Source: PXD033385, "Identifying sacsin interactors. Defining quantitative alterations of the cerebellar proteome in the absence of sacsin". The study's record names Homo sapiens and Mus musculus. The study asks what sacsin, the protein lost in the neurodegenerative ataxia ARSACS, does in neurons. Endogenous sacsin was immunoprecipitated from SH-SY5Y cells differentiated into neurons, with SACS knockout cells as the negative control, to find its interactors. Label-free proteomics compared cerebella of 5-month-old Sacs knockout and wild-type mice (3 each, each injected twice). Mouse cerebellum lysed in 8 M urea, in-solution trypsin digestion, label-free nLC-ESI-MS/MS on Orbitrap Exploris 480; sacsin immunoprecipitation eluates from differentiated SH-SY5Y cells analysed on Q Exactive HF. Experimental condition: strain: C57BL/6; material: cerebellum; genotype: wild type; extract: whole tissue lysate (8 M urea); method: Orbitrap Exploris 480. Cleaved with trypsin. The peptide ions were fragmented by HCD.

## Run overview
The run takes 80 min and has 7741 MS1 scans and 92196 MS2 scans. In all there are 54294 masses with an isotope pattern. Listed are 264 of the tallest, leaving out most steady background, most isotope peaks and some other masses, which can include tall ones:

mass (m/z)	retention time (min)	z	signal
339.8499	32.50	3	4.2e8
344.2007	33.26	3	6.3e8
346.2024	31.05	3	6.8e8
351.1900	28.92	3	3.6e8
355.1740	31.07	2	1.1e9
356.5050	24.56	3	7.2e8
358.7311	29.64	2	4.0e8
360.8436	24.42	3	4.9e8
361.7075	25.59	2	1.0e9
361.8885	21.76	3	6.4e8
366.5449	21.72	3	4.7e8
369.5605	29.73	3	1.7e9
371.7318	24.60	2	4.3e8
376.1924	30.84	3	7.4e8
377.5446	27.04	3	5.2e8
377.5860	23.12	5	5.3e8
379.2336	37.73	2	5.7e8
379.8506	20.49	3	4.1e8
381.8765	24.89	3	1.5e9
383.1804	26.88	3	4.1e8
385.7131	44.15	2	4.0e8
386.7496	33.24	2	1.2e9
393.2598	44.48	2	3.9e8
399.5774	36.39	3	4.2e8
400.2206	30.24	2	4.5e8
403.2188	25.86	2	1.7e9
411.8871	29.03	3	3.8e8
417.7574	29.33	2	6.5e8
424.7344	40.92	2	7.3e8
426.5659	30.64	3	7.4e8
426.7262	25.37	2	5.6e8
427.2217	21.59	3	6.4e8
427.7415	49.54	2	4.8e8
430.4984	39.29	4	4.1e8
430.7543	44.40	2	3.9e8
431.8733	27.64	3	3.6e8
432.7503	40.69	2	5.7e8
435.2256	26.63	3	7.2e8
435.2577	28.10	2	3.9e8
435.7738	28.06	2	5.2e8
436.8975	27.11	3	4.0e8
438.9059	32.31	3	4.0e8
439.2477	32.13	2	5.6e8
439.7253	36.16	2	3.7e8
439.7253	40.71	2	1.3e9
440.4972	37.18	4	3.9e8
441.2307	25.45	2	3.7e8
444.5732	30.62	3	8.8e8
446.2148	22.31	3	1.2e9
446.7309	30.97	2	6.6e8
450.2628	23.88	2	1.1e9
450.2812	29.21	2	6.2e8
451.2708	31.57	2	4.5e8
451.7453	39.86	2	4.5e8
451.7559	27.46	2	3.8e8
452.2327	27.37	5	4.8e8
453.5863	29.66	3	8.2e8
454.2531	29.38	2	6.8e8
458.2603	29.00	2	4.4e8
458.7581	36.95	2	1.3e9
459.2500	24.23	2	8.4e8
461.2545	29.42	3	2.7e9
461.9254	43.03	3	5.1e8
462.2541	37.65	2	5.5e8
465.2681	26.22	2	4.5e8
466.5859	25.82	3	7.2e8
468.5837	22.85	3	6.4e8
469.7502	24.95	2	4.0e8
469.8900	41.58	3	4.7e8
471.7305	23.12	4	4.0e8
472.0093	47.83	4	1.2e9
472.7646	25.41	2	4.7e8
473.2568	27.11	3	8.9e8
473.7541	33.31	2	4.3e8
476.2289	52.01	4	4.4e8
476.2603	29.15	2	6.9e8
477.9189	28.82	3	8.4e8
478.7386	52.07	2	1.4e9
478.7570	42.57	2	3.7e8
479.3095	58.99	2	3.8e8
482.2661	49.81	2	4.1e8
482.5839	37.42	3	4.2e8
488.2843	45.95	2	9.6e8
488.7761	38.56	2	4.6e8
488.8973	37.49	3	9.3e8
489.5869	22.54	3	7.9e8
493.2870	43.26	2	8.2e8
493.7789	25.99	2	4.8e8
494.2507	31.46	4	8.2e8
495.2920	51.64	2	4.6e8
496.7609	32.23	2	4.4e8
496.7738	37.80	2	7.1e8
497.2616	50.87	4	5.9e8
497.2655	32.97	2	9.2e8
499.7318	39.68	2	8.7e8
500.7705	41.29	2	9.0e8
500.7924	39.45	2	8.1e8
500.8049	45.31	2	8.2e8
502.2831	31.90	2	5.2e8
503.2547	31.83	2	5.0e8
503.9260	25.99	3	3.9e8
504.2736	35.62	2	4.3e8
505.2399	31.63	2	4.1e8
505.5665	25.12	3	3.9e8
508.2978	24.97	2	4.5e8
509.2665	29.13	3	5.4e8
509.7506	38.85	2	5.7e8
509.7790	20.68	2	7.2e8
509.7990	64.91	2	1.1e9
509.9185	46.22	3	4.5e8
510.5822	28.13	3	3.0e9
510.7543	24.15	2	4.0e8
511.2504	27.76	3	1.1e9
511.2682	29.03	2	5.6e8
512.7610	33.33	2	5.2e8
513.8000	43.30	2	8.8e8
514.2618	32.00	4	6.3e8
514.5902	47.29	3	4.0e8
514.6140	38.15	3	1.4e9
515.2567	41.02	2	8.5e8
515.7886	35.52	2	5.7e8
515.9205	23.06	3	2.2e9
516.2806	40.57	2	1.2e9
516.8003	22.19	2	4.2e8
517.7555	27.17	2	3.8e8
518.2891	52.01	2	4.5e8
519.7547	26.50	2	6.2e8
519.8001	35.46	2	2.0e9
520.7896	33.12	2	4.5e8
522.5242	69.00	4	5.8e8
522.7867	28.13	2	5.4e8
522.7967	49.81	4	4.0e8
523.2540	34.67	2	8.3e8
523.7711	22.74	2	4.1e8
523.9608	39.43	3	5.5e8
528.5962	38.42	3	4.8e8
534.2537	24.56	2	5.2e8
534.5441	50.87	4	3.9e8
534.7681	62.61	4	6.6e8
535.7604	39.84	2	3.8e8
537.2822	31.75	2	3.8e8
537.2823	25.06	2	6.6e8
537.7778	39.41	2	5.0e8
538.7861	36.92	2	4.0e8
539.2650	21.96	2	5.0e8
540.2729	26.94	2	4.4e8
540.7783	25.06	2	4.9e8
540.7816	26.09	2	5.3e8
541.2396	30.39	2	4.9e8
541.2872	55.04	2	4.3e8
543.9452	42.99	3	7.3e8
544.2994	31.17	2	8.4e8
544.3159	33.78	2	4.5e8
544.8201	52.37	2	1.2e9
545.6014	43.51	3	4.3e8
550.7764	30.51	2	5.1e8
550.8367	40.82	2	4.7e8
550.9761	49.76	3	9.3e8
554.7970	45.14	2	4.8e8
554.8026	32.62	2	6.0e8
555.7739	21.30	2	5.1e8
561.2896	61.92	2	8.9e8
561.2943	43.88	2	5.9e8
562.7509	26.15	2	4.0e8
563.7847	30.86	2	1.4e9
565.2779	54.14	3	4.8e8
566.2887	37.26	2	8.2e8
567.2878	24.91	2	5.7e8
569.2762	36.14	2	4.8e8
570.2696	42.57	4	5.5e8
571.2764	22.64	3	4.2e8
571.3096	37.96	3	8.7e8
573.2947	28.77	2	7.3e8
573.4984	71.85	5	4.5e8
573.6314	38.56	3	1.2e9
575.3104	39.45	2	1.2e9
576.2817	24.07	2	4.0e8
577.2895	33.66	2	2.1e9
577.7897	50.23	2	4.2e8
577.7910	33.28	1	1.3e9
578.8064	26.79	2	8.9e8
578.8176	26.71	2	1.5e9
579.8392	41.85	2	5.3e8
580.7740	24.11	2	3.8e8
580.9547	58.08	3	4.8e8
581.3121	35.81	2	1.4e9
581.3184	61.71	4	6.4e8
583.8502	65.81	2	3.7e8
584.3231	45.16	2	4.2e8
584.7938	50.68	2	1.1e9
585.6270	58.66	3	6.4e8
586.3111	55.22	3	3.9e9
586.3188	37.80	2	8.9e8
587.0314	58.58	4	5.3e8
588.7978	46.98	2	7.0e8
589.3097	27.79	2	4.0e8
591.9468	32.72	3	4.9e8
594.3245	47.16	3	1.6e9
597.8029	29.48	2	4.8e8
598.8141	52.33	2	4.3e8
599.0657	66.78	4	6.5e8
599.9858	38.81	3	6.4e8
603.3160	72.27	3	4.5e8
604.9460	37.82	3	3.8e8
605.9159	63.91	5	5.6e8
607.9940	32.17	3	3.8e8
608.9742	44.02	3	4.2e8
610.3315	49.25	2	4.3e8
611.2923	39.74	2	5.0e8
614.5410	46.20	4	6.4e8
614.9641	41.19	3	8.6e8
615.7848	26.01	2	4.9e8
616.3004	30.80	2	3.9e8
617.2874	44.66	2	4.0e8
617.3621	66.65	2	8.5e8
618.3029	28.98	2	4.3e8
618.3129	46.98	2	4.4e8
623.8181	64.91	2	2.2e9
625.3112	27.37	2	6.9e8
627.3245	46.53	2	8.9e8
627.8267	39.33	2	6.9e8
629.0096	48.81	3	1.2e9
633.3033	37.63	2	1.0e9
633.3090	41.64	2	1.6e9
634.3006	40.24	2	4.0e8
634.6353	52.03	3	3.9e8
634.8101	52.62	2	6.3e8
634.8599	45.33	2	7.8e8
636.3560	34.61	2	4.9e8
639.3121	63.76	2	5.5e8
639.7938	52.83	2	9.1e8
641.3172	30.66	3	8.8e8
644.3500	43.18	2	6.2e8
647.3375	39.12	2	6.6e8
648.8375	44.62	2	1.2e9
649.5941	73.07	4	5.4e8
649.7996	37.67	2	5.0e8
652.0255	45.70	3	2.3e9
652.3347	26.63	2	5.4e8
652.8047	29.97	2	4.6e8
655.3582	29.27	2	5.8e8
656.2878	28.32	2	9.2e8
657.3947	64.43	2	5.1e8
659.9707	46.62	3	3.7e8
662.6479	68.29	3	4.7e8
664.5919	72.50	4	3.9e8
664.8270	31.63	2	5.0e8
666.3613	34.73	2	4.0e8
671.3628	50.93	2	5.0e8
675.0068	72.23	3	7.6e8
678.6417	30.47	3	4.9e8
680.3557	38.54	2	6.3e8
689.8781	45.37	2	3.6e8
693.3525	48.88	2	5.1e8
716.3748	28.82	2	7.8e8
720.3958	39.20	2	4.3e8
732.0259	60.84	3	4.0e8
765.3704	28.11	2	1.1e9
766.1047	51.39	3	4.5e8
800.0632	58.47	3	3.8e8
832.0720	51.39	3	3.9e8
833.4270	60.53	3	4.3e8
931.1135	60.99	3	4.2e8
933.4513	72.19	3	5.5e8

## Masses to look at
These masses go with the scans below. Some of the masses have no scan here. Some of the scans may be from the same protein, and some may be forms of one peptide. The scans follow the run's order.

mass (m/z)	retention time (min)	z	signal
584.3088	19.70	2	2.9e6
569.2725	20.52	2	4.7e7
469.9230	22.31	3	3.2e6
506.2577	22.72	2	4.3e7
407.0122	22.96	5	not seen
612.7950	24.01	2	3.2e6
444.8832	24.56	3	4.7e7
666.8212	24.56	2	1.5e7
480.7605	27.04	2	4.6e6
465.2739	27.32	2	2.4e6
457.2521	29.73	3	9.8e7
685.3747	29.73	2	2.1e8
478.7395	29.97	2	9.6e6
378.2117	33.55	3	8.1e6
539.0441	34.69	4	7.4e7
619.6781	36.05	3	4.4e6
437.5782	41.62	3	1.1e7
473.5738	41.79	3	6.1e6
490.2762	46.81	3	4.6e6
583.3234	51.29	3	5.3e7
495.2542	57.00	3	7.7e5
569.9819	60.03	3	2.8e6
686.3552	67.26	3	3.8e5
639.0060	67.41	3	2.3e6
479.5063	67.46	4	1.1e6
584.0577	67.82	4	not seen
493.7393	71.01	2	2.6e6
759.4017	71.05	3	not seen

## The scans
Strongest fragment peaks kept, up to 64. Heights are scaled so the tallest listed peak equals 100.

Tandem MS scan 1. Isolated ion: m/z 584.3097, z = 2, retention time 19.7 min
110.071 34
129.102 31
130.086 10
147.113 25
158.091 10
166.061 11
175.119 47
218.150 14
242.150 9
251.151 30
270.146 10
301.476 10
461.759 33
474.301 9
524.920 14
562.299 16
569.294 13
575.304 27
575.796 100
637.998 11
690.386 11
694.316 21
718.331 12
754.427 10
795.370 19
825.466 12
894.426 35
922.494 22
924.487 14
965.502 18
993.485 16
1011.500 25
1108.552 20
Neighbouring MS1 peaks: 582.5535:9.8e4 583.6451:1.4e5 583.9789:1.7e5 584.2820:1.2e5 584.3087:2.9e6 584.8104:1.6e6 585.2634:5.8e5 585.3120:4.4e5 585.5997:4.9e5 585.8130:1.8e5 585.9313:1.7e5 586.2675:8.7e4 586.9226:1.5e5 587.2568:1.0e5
Potential peptides:
- RSYASETVVR | confident
Source protein: Glial fibrillary acidic protein (Gfap, P03995)
Fragment assignments: 175.119: y1; 474.301: y4; 690.386: y6; 924.487: y8; 1011.500: y9; 694.316: b6; 795.370: b7; 894.426: b8; 993.485: b9; 158.091: y1-NH3; 965.502: a9; 575.304: parent-H2O++; 575.796: parent-NH3++

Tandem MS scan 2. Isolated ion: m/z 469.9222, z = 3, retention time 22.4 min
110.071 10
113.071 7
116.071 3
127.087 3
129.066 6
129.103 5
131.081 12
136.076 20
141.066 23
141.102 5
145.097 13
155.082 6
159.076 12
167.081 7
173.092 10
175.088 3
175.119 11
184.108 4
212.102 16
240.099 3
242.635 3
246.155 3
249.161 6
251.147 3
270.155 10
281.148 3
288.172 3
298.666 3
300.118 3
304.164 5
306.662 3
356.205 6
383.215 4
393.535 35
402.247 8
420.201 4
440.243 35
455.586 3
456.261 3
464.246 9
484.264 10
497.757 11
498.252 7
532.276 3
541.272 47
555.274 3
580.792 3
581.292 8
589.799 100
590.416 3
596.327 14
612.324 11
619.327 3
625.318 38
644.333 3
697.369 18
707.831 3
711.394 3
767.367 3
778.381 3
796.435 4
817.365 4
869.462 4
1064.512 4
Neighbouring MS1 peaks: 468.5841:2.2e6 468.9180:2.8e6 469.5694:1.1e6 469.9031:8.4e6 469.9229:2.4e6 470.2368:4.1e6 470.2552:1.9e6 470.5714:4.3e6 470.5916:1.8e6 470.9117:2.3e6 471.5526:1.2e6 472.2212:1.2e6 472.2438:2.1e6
Potential peptides:
- QVLPMQVTQHAR | fairly confident
Source protein: Intermembrane lipid transfer protein VPS13B (VPS13B, Q7Z7G8, Homo sapiens)
Fragment assignments: 175.119: y1; 246.155: y2; 383.215: y3; 612.324: y5; 306.662: y5++; 711.394: y6; 356.205: y6++; 697.369: b6; 796.435: b7; 464.246: parent-NH3+++; 110.071: imm H

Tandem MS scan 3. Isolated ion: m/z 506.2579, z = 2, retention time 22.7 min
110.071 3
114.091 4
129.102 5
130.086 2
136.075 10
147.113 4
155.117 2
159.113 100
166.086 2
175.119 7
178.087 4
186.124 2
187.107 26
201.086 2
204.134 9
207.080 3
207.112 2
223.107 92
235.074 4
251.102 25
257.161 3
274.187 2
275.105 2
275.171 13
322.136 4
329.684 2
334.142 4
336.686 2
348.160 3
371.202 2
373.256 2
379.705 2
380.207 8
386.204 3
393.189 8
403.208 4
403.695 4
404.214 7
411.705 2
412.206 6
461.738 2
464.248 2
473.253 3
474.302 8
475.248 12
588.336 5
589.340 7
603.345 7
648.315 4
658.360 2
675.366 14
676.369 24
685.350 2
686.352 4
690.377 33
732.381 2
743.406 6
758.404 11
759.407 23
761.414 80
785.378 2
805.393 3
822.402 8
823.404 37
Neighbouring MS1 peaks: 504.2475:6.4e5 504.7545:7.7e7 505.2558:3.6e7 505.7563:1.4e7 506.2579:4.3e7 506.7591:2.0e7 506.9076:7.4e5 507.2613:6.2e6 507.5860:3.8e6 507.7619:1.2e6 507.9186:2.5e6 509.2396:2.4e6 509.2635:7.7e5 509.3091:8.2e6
Relative to scan 1, this peptide measures about 156.10 Da lighter. Shared peaks include scan 1's y1, y4 and y6.
Potential peptides:
- SYASETVVR | confident
Source protein: Glial fibrillary acidic protein (Gfap, P03995)
Fragment assignments: 175.119: y1; 274.187: y2; 373.256: y3; 474.302: y4; 603.345: y5; 690.377: y6; 761.414: y7; 251.102: b2; 322.136: b3; 257.161: y2-NH3; 336.686: y6-H2O++; 743.406: y7-H2O; 223.107: a2; 136.075: imm Y
Further peaks fit a co-eluting peptide: SVM(ox)SLAEAGK (2+, m/z 504.75): 147.113: y1; 187.107: b2; 204.134: y2; 275.171: y3; 334.142: b3; 404.214: y4; 475.248: y5; 588.336: y6; 675.366: y7; 822.402: y8

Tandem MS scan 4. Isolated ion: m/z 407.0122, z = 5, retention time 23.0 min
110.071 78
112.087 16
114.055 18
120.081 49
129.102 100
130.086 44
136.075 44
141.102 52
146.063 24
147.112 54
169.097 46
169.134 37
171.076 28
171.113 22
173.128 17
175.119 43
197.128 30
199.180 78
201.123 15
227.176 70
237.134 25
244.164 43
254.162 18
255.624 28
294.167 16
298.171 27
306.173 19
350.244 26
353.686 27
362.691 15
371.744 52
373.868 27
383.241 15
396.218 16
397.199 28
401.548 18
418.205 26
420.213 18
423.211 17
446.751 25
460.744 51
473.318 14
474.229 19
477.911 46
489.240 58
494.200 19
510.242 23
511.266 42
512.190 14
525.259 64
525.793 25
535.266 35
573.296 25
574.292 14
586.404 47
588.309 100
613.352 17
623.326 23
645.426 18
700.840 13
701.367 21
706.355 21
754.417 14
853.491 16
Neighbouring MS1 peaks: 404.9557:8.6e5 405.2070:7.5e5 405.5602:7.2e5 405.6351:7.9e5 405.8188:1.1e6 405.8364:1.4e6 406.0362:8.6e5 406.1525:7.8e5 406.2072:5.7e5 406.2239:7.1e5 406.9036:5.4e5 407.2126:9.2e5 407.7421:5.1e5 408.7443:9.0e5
Potential peptides:
- RPHRPFEEPTGNMVHVK | fairly confident
Source protein: Transmembrane protein 240 (Tmem240, B2RWJ3)
Fragment assignments: 147.112: y1; 383.241: y3; 613.352: y5; 254.162: b2; 396.218: b6++; 460.744: b7++; 525.259: b8++; 129.102: y1-H2O; 130.086: y1-NH3; 237.134: b2-NH3; 700.840: b12-H2O++; 110.071: imm H; 112.087: imm R-NH3; 120.081: imm F

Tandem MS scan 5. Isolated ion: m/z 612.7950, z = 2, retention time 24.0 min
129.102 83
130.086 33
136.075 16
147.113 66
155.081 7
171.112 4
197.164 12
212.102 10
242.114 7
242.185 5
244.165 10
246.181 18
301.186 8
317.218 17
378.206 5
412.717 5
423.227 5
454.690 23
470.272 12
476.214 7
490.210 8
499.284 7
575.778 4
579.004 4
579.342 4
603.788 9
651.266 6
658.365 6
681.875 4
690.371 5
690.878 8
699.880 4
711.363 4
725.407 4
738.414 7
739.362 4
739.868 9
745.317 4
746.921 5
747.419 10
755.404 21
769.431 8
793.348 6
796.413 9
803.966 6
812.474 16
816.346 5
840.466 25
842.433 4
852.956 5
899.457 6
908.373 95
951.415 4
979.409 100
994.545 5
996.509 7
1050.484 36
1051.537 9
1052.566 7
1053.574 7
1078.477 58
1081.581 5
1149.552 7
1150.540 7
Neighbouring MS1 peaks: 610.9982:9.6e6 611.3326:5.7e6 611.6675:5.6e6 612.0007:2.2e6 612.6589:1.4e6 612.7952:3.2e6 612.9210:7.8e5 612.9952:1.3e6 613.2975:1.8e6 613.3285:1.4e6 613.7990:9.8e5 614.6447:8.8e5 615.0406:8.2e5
Potential peptides:
- YSERDAADAVK | confident
Source protein: a variant or close relative of Calcium/calmodulin-dependent protein kinase type IV (Camk4, P08414)
Fragment assignments: 147.113: y1; 246.181: y2; 317.218: y3; 423.227: y8++; 651.266: b5; 793.348: b7; 908.373: b8; 454.690: b8++; 979.409: b9; 490.210: b9++; 1078.477: b10; 129.102: y1-H2O; 130.086: y1-NH3; 951.415: a9; 1050.484: a10; 603.788: parent-H2O++; 171.112: int(AV); 136.075: imm Y

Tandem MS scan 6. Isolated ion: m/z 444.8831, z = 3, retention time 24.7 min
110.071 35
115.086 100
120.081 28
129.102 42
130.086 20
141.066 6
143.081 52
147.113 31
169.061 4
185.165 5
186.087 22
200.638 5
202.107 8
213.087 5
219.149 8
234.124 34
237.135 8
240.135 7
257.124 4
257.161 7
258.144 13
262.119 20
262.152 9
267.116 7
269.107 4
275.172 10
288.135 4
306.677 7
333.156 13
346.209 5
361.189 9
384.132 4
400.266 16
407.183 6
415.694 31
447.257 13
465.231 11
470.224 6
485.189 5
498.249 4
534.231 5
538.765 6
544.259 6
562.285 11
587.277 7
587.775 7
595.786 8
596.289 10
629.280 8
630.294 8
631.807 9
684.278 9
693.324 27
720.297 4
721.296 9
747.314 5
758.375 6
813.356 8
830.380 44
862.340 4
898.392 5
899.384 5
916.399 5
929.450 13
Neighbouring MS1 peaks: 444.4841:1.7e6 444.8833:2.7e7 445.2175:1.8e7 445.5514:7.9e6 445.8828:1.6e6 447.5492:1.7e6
Potential peptides:
- AANFVHMDTAQK | confident
Source protein: Calcium/calmodulin-dependent protein kinase type IV (Camk4, P08414)
Fragment assignments: 147.113: y1; 275.172: y2; 346.209: y3; 447.257: y4; 562.285: y5; 693.324: y6; 830.380: y7; 415.694: y7++; 929.450: y8; 465.231: y8++; 538.765: y9++; 595.786: y10++; 143.081: b2; 257.124: b3; 129.102: y1-H2O; 130.086: y1-NH3; 257.161: y2-H2O; 258.144: y2-NH3; 813.356: y7-NH3; 407.183: y7-NH3++; 587.277: y10-NH3++; 115.086: a2; 186.087: int(AN); 234.124: int(NF-CO); 237.135: int(VH); 262.119: int(NF); 269.107: int(HM); 333.156: int(ANF); 361.189: int(NFV); 384.132: int(HMD); 498.249: int(NFVH); 110.071: imm H; 120.081: imm F; 587.775: y10-NH3++ M+1; 596.289: y10++ M+1

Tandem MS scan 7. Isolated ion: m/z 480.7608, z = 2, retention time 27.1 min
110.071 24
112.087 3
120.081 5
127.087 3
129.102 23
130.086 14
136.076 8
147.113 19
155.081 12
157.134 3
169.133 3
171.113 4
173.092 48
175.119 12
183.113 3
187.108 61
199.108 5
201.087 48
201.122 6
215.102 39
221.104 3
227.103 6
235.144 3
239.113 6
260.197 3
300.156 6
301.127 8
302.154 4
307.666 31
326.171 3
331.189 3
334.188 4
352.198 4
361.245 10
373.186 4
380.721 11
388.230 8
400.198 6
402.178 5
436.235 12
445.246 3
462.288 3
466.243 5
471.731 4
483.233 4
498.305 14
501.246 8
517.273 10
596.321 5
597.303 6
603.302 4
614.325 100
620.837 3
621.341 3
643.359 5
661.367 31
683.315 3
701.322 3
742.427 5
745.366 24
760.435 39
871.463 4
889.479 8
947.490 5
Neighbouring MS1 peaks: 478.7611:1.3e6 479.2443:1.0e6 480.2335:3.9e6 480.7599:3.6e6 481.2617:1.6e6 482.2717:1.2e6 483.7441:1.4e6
Potential peptides: none found

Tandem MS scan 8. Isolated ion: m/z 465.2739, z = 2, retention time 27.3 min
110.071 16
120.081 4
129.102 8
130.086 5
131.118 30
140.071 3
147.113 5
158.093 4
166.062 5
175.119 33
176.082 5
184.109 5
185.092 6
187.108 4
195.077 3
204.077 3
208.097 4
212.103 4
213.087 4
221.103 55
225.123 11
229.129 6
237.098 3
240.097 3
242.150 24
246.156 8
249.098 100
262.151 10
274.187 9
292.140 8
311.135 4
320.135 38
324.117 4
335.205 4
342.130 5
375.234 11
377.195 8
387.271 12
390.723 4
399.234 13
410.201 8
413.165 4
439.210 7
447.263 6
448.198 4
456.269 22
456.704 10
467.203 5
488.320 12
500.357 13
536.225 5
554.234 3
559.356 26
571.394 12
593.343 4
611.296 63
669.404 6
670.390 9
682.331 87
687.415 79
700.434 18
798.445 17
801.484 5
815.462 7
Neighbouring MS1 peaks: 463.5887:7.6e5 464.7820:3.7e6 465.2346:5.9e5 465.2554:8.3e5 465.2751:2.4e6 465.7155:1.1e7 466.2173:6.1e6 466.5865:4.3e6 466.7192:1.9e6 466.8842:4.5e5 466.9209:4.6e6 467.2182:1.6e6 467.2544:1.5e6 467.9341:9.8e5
Potential peptides:
- QTEALIVR | confident
Source protein: Friend virus susceptibility protein 1 (Fv1, P70213)
Fragment assignments: 175.119: y1; 274.187: y2; 387.271: y3; 500.357: y4; 571.394: y5; 700.434: y6; 801.484: y7; 158.093: y1-NH3; 212.103: b2-H2O; 213.087: b2-NH3; 342.130: b3-NH3; 413.165: b4-NH3; 456.269: parent-H2O++
Further peaks fit a co-eluting peptide: LQQALLSR (2+, m/z 464.78): 242.150: b2; 262.151: y2; 375.234: y3; 488.320: y4; 559.356: y5; 687.415: y6

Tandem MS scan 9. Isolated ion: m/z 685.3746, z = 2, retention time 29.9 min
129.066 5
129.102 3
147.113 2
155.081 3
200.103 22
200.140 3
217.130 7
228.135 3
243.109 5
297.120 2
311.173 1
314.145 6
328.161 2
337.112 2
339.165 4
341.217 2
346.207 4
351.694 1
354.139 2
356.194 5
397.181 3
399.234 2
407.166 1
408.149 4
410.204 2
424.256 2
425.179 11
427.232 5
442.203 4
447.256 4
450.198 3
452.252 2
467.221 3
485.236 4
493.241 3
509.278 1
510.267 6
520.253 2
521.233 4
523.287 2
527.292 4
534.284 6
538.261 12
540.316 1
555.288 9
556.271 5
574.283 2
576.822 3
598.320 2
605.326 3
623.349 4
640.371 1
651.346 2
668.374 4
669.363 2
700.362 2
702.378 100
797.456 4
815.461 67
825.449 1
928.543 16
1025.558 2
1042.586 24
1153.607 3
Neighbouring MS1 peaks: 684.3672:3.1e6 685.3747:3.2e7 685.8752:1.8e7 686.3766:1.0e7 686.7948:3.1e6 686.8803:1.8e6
Potential peptides:
- GAAQNIIPASTGAAK | confident
Source protein: Glyceraldehyde-3-phosphate dehydrogenase (Gapdh, P16858)
Fragment assignments: 147.113: y1; 346.207: y4; 447.256: y5; 534.284: y6; 605.326: y7; 702.378: y8; 351.694: y8++; 815.461: y9; 928.543: y10; 1042.586: y11; 129.066: b2; 200.103: b3; 328.161: b4; 442.203: b5; 555.288: b6; 668.374: b7; 129.102: y1-H2O; 200.140: y2-H2O; 797.456: y9-H2O; 399.234: y9-H2O++; 1025.558: y11-NH3; 1153.607: y12-NH3; 576.822: y12-H2O++; 425.179: b5-NH3; 538.261: b6-NH3; 651.346: b7-NH3; 527.292: a6; 228.135: int(NI); 243.109: int(QN); 314.145: int(AQN); 341.217: int(NII); 356.194: int(QNI); 427.232: int(AQNI); 485.236: int(PASTGA)

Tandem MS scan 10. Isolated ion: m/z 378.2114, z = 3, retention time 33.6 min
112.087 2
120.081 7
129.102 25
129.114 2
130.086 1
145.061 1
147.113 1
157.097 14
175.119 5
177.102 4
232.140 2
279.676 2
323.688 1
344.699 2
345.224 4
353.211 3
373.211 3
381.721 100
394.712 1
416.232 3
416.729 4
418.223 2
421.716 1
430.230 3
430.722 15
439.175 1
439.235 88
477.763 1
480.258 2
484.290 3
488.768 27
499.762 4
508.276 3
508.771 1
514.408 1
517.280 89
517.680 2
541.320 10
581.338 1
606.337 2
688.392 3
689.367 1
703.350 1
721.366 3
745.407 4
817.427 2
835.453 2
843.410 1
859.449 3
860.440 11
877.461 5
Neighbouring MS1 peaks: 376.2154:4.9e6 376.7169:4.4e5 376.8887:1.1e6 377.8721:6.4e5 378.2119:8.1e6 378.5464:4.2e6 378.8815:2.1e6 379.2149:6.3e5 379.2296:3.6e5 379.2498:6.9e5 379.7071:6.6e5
Potential peptides:
- VGVN(deam)GFGRIGR | confident
Source protein: Glyceraldehyde-3-phosphate dehydrogenase (Gapdh, P16858)
Fragment assignments: 175.119: y1; 232.140: y2; 345.224: y3; 279.676: y5++; 353.211: y6++; 381.721: y7++; 877.461: y8; 439.235: y8++; 488.768: y9++; 517.280: y10++; 157.097: b2; 541.320: y5-NH3; 688.392: y6-NH3; 344.699: y6-NH3++; 745.407: y7-NH3; 373.211: y7-NH3++; 860.440: y8-NH3; 430.722: y8-NH3++; 480.258: y9-NH3++; 508.771: y10-NH3++; 129.102: a2; 112.087: imm R-NH3; 120.081: imm F; 129.114: imm R

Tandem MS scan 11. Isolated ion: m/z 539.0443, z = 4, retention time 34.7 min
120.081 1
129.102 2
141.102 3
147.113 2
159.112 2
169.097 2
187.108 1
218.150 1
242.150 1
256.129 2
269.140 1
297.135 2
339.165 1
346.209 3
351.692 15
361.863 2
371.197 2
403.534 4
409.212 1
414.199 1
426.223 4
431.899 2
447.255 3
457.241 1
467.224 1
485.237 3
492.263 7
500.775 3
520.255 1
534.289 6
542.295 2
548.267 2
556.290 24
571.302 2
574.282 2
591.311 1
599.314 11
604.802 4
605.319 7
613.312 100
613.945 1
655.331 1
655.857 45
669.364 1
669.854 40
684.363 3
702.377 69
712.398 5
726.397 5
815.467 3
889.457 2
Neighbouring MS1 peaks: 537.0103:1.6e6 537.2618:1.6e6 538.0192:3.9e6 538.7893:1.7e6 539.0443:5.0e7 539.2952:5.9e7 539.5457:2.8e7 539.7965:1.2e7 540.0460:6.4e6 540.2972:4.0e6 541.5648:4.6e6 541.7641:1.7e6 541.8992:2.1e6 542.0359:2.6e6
Relative to scan 9, this peptide measures about 783.41 Da heavier. Recurring here: that scan's y1, y4, y5, y6, y7, y8, y8++ and y9.
Potential peptides:
- LWRDGRGAAQNIIPASTGAAK | confident
Source protein: Glyceraldehyde-3-phosphate dehydrogenase (Gapdh, P16858)
Fragment assignments: 147.113: y1; 218.150: y2; 346.209: y4; 447.255: y5; 534.289: y6; 605.319: y7; 702.377: y8; 351.692: y8++; 815.467: y9; 571.302: b4; 492.263: b9++; 556.290: b10++; 371.197: b10+++; 613.312: b11++; 409.212: b11+++; 669.854: b12++; 726.397: b13++; 129.102: y1-H2O; 684.363: y8-H2O; 604.802: b11-NH3++; 141.102: int(PA-CO); 169.097: int(PA); 256.129: int(PAS); 414.199: int(PASTG); 485.237: int(PASTGA)

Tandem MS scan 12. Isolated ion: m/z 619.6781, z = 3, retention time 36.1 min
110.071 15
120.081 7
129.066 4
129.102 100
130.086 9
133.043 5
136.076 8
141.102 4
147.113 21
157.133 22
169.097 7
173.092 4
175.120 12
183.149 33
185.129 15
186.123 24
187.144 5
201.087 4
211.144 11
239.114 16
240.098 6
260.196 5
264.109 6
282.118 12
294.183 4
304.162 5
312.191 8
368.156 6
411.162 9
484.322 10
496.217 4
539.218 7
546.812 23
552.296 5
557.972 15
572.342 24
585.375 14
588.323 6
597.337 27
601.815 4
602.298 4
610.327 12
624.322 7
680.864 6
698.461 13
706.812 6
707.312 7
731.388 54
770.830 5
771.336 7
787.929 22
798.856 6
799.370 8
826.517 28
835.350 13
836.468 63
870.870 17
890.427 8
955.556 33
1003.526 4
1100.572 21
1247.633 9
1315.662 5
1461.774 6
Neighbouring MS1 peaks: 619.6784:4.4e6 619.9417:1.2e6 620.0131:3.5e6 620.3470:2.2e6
Potential peptides:
- GKPITIFQERDPTNIK | confident
Source protein: Glyceraldehyde-3-phosphate dehydrogenase (Gapdh, P16858)
Fragment assignments: 147.113: y1; 260.196: y2; 572.342: y5; 1100.572: y9; 1247.633: y10; 624.322: y10++; 680.864: y11++; 1461.774: y12; 731.388: y12++; 787.929: y13++; 557.972: y14+++; 186.123: b2; 129.102: y1-H2O; 130.086: y1-NH3; 169.097: b2-NH3; 294.183: int(PIT-H2O); 312.191: int(PIT); 120.081: imm F

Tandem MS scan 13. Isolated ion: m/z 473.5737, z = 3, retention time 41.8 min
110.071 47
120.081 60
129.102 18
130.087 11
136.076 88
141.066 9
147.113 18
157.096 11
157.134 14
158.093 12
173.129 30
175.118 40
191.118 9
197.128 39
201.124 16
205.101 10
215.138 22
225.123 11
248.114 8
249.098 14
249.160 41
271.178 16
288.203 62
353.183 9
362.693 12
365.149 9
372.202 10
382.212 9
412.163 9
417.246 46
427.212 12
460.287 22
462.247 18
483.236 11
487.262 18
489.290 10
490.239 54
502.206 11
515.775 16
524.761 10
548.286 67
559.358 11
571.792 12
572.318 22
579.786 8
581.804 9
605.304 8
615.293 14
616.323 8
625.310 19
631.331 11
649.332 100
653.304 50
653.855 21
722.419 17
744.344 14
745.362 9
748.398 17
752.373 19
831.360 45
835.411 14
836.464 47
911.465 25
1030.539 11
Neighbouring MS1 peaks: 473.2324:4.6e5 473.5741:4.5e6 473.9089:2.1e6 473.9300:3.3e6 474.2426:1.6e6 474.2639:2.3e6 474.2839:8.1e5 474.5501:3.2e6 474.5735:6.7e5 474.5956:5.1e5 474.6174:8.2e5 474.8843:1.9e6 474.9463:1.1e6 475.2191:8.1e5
Potential peptides:
- ELQHYVTMELR | confident
Source protein: Serine/threonine-protein kinase mTOR (Mtor, Q9JLN9)
Fragment assignments: 175.118: y1; 288.203: y2; 417.246: y3; 548.286: y4; 649.332: y5; 748.398: y6; 911.465: y7; 524.761: y8++; 158.093: y1-NH3; 271.178: y2-NH3; 579.786: y9-H2O++; 225.123: b2-H2O; 353.183: b3-H2O; 490.239: b4-H2O; 653.304: b5-H2O; 752.373: b6-H2O; 427.212: b7-H2O++; 215.138: a2; 173.129: int(VT-CO); 201.124: int(VT); 110.071: imm H; 136.076: imm Y
Further peaks fit a co-eluting peptide: LYLGHNYVTAIR (3+, m/z 473.93): 460.287: y4; 559.358: y5; 722.419: y6; 836.464: y7; 1030.539: y9

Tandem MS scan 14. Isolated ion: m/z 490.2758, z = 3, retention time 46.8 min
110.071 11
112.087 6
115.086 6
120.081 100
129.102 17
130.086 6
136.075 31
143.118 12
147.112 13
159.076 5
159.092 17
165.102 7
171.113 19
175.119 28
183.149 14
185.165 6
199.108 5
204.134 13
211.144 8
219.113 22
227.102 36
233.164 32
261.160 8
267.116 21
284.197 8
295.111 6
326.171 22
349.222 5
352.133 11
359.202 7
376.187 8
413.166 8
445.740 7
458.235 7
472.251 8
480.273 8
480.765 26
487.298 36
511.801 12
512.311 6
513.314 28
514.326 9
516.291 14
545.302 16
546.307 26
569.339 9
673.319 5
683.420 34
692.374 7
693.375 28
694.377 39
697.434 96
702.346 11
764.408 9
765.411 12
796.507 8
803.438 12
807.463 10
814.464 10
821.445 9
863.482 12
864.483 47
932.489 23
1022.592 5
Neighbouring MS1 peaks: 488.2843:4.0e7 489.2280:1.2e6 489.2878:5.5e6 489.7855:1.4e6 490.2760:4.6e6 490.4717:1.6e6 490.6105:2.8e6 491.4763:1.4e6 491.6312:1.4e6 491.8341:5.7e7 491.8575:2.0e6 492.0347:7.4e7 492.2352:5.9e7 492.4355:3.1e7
Potential peptides:
- LFDAPEVPLPSRK | confident
Source protein: Serine/threonine-protein kinase mTOR (Mtor, Q9JLN9)
Fragment assignments: 147.112: y1; 487.298: y4; 697.434: y6; 349.222: y6++; 796.507: y7; 1022.592: y9; 511.801: y9++; 261.160: b2; 376.187: b3; 673.319: b6; 129.102: y1-H2O; 130.086: y1-NH3; 233.164: a2; 326.171: int(PEV); 413.166: int(DAPE); 112.087: imm R-NH3; 120.081: imm F

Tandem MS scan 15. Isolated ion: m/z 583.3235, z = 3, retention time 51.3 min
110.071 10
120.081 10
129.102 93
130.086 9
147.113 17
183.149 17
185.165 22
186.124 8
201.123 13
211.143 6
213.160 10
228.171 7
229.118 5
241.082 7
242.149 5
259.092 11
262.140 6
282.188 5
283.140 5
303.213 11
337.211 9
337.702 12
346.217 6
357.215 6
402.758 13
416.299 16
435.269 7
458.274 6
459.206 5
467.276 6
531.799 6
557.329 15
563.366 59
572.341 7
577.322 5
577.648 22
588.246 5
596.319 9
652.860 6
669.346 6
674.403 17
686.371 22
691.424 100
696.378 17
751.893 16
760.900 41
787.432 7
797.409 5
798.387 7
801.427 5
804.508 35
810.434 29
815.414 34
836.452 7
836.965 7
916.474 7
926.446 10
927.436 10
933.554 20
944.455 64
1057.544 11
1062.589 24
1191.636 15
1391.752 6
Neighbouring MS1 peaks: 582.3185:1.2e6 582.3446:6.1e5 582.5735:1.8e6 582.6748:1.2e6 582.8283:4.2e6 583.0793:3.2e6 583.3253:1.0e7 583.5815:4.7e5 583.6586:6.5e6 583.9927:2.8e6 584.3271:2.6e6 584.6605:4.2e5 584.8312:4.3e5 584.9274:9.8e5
Potential peptides:
- KVESLEEEIQFLRK | confident
Source protein: Glial fibrillary acidic protein (Gfap, P03995)
Fragment assignments: 147.113: y1; 303.213: y2; 416.299: y3; 563.366: y4; 282.188: y4++; 691.424: y5; 346.217: y5++; 804.508: y6; 402.758: y6++; 933.554: y7; 467.276: y7++; 1062.589: y8; 531.799: y8++; 1191.636: y9; 596.319: y9++; 652.860: y10++; 1391.752: y11; 696.378: y11++; 760.900: y12++; 810.434: y13++; 228.171: b2; 357.215: b3; 557.329: b5; 686.371: b6; 815.414: b7; 944.455: b8; 1057.544: b9; 801.427: b13++; 129.102: y1-H2O; 130.086: y1-NH3; 674.403: y5-NH3; 337.702: y5-NH3++; 458.274: y7-H2O++; 751.893: y12-H2O++; 211.143: b2-NH3; 669.346: b6-NH3; 797.409: b7-H2O; 798.387: b7-NH3; 926.446: b8-H2O; 927.436: b8-NH3; 577.322: parent-H2O+++; 577.648: parent-NH3+++; 201.123: int(SL); 229.118: int(VE); 241.082: int(EE-H2O); 242.149: int(IQ); 259.092: int(EE); 459.206: int(ESLE); 120.081: imm F

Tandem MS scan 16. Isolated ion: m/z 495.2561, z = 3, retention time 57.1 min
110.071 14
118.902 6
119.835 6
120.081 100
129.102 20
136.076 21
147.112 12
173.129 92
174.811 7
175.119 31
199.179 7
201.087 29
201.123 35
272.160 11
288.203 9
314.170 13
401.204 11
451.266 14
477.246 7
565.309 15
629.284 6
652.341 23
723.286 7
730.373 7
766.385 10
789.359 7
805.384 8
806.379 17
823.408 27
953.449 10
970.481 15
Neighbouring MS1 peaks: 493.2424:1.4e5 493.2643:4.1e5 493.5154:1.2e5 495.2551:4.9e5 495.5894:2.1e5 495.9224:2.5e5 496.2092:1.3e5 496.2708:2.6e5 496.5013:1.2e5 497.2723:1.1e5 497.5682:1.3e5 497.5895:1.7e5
Potential peptides:
- TVAEIFGNSNYLR | confident
Source protein: 26S proteasome non-ATPase regulatory subunit 5 (Psmd5, Q8BJY1)
Fragment assignments: 175.119: y1; 288.203: y2; 451.266: y3; 565.309: y4; 652.341: y5; 766.385: y6; 823.408: y7; 970.481: y8; 201.123: b2; 272.160: b3; 401.204: b4; 806.379: y7-NH3; 953.449: y8-NH3; 173.129: a2; 201.087: int(AE); 314.170: int(AEI); 120.081: imm F; 136.076: imm Y

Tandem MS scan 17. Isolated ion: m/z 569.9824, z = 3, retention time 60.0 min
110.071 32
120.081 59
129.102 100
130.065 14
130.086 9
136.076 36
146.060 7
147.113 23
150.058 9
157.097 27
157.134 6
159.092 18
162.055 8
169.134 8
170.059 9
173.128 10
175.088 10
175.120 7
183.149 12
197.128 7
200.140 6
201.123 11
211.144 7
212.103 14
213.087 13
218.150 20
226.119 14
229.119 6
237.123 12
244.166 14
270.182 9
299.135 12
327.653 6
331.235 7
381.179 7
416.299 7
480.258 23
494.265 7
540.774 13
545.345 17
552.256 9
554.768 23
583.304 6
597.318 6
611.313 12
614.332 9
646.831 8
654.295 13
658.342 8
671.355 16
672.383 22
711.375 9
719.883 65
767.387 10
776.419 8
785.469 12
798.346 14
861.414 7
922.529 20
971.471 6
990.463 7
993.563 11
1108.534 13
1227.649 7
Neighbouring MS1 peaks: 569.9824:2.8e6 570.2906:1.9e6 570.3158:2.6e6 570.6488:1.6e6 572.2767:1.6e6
Potential peptides:
- GVIPNSFAHIFGHIAK | confident
Source protein: Kinesin-like protein KIF3A (Kif3a, P28741)
Fragment assignments: 147.113: y1; 218.150: y2; 331.235: y3; 672.383: y6; 785.469: y7; 922.529: y8; 993.563: y9; 1227.649: y11; 614.332: y11++; 671.355: y12++; 719.883: y13++; 480.258: y13+++; 776.419: y14++; 157.097: b2; 270.182: b3; 130.086: y1-NH3; 200.140: y2-H2O; 201.123: y2-NH3; 711.375: y13-NH3++; 583.304: b11-H2O++; 129.102: a2; 183.149: int(IP-CO); 211.144: int(IP); 212.103: int(PN); 299.135: int(PNS); 654.295: int(PNSFAH); 110.071: imm H; 120.081: imm F

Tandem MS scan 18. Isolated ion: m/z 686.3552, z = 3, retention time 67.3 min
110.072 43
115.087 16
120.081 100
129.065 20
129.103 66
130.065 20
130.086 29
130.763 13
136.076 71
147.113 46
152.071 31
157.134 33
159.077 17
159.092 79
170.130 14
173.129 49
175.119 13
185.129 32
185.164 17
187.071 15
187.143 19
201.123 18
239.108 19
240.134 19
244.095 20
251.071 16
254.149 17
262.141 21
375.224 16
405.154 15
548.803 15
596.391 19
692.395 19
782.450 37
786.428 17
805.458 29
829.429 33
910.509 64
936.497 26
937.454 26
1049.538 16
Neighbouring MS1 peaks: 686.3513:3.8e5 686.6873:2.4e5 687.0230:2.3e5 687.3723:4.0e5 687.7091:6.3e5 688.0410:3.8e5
Potential peptides: unassigned

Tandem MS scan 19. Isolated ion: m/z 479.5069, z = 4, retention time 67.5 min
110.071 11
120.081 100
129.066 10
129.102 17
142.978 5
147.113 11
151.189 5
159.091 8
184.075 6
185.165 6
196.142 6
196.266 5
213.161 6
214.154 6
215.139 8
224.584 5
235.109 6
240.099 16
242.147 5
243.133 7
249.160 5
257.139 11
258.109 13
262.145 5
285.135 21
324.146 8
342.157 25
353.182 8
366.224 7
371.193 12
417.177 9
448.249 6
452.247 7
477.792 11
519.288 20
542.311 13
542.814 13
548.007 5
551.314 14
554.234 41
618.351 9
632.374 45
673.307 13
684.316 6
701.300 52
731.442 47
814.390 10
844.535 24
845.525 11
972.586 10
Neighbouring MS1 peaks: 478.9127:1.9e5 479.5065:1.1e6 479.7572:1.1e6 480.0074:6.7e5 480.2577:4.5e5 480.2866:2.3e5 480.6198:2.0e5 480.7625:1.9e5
Potential peptides:
- HFGPDFLEQIVLTRDK | confident
Source protein: 5'(3')-deoxyribonucleotidase, mitochondrial (Nt5m, Q8VCE6)
Fragment assignments: 147.113: y1; 519.288: y4; 632.374: y5; 731.442: y6; 366.224: y6++; 972.586: y8; 551.314: y9++; 285.135: b2; 342.157: b3; 554.234: b5; 701.300: b6; 814.390: b7; 129.102: y1-H2O; 477.792: y8-H2O++; 542.311: y9-H2O++; 324.146: b3-H2O; 257.139: a2; 673.307: a6; 185.165: int(IV-CO); 213.161: int(IV); 215.139: int(LT); 240.099: int(EQ-H2O); 243.133: int(LE); 258.109: int(EQ); 353.182: int(LEQ-H2O); 371.193: int(LEQ); 417.177: int(FGPD); 110.071: imm H; 120.081: imm F; 542.814: y9-H2O++ M+1

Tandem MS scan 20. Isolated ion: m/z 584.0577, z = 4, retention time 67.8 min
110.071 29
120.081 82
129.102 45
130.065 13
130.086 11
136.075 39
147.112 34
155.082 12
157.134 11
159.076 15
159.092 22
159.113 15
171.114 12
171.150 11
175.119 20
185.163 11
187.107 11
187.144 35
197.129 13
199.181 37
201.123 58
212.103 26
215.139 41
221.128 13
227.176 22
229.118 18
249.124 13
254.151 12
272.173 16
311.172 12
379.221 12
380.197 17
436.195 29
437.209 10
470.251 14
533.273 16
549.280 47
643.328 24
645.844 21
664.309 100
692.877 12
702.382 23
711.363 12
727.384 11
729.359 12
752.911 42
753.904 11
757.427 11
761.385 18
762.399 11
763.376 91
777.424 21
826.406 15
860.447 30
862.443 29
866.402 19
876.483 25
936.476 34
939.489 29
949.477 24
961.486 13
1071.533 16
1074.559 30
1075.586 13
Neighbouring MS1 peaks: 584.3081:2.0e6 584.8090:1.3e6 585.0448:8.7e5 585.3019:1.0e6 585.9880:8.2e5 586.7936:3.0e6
Potential peptides:
- LTGMAFRVPTPNVSVVDLTC(cam)R | confident
Source protein: Glyceraldehyde-3-phosphate dehydrogenase (Gapdh, P16858) (or a close relative)
Fragment assignments: 175.119: y1; 436.195: y3; 549.280: y4; 664.309: y5; 763.376: y6; 862.443: y7; 949.477: y8; 215.139: b2; 876.483: b8; 692.877: b13++; 197.129: b2-H2O; 254.151: b3-H2O; 380.197: b7-H2O++; 727.384: b14-H2O++; 1071.533: b20-NH3++; 187.144: a2; 159.076: int(TG); 159.113: int(VS-CO); 187.107: int(VS); 201.123: int(DL-CO); 212.103: int(PN); 229.118: int(DL); 311.172: int(PNV); 120.081: imm F

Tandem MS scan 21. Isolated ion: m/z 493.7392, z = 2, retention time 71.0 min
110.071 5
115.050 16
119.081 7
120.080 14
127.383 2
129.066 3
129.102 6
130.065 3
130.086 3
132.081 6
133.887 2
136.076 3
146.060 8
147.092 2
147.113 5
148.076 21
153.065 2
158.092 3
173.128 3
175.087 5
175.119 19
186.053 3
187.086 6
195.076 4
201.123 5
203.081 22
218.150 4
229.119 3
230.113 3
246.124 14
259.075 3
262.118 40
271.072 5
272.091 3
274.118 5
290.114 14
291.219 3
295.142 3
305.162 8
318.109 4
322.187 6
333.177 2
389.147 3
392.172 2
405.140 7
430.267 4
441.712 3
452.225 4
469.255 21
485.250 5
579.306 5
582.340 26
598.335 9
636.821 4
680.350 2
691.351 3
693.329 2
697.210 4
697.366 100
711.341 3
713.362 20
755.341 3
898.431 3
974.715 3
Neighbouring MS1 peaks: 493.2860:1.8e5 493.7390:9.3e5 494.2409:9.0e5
Potential peptides:
- MAADSVHQK | doubtful
Source protein: Gm1070 protein (Gm1070, Q3UWW8), if the peptide is right
Fragment assignments: 147.113: y1; 598.335: y5; 713.362: y6; 203.081: b2; 274.118: b3; 389.147: b4; 129.102: y1-H2O; 130.086: y1-NH3; 175.087: a2; 246.124: a3; 110.071: imm H

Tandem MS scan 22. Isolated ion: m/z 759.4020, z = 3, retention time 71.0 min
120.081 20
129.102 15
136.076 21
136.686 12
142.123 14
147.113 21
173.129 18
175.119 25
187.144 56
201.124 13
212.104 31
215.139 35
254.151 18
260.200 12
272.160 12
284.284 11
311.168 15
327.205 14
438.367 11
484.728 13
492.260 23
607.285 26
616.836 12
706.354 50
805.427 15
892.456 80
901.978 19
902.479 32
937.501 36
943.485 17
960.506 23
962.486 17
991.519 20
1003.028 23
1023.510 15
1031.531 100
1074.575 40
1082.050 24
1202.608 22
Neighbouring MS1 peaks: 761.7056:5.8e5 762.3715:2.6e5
Against scan 20, the neutral mass is about 57.02 Da lighter. The peaks in common include that scan's b2 and y1. Moved by the same mass: scan 20's y4 to 492.260, y5 to 607.285, y6 to 706.354, y7 to 805.427, y8 to 892.456.
Potential peptides:
- LTGMAFRVPTPNVSVVDLTCR | confident
Source protein: Glyceraldehyde-3-phosphate dehydrogenase (Gapdh, P16858) (or a close relative)
Fragment assignments: 175.119: y1; 492.260: y4; 607.285: y5; 706.354: y6; 805.427: y7; 892.456: y8; 991.519: y9; 1202.608: y11; 901.978: y16++; 937.501: y17++; 1003.028: y18++; 1031.531: y19++; 1082.050: y20++; 215.139: b2; 272.160: b3; 1074.575: b10; 254.151: b3-H2O; 187.144: a2; 212.104: int(PN); 120.081: imm F; 902.479: y16++ M+1

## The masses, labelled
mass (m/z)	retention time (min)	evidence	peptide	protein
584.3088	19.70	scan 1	RSYASETVVR	Gfap
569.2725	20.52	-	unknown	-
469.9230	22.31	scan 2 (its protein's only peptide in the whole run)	QVLPMQVTQHAR	VPS13B (rests on one peptide)
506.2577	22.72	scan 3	SYASETVVR	Gfap
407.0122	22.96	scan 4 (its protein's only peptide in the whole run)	RPHRPFEEPTGNMVHVK	Tmem240 (rests on one peptide)
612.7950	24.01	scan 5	YSERDAADAVK	a variant or close relative of Camk4
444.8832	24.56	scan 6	AANFVHMDTAQK	Camk4
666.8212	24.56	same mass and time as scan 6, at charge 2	AANFVHMDTAQK	Camk4
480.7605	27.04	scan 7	unknown	-
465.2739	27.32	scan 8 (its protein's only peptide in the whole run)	QTEALIVR	Fv1 (rests on one peptide)
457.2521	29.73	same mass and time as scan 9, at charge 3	GAAQNIIPASTGAAK	Gapdh
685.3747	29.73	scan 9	GAAQNIIPASTGAAK	Gapdh
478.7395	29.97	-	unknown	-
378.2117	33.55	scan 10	VGVN(deam)GFGRIGR	Gapdh
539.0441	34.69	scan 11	LWRDGRGAAQNIIPASTGAAK	Gapdh
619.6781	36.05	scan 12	GKPITIFQERDPTNIK	Gapdh
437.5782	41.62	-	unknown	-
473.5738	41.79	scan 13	ELQHYVTMELR	Mtor
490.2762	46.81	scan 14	LFDAPEVPLPSRK	Mtor
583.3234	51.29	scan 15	KVESLEEEIQFLRK	Gfap
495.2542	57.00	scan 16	TVAEIFGNSNYLR	Psmd5
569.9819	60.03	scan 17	GVIPNSFAHIFGHIAK	Kif3a
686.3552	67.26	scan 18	unknown	-
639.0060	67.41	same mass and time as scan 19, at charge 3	HFGPDFLEQIVLTRDK	Nt5m
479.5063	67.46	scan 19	HFGPDFLEQIVLTRDK	Nt5m
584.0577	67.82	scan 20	LTGMAFRVPTPNVSVVDLTC(cam)R	Gapdh (or a close relative)
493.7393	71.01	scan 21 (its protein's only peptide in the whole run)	MAADSVHQK (only a guess)	Gm1070 protein (Q3UWW8), if the peptide is right (rests on one peptide)
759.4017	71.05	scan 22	LTGMAFRVPTPNVSVVDLTCR	Gapdh (or a close relative)

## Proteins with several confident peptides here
- Scans 1, 3 and 15: 3 peptides of Glial fibrillary acidic protein (Gfap, P03995). These scans cover residues 11-20 and 186-199 of its 430 residues.
- Scans 5 and 6: 2 peptides of Calcium/calmodulin-dependent protein kinase type IV (Camk4, P08414) or of its close relatives.
- Scans 9, 10, 11, 12, 20 and 22: 5 peptides of Glyceraldehyde-3-phosphate dehydrogenase (Gapdh, P16858). These scans cover residues 4-14, 69-84, 193-213 and 226-246 of its 333 residues. 1 of the peptides could also come from a close relative.
- Scans 13 and 14: 2 peptides of Serine/threonine-protein kinase mTOR (Mtor, Q9JLN9). These scans cover residues 43-53 and 1121-1133 of its 2549 residues.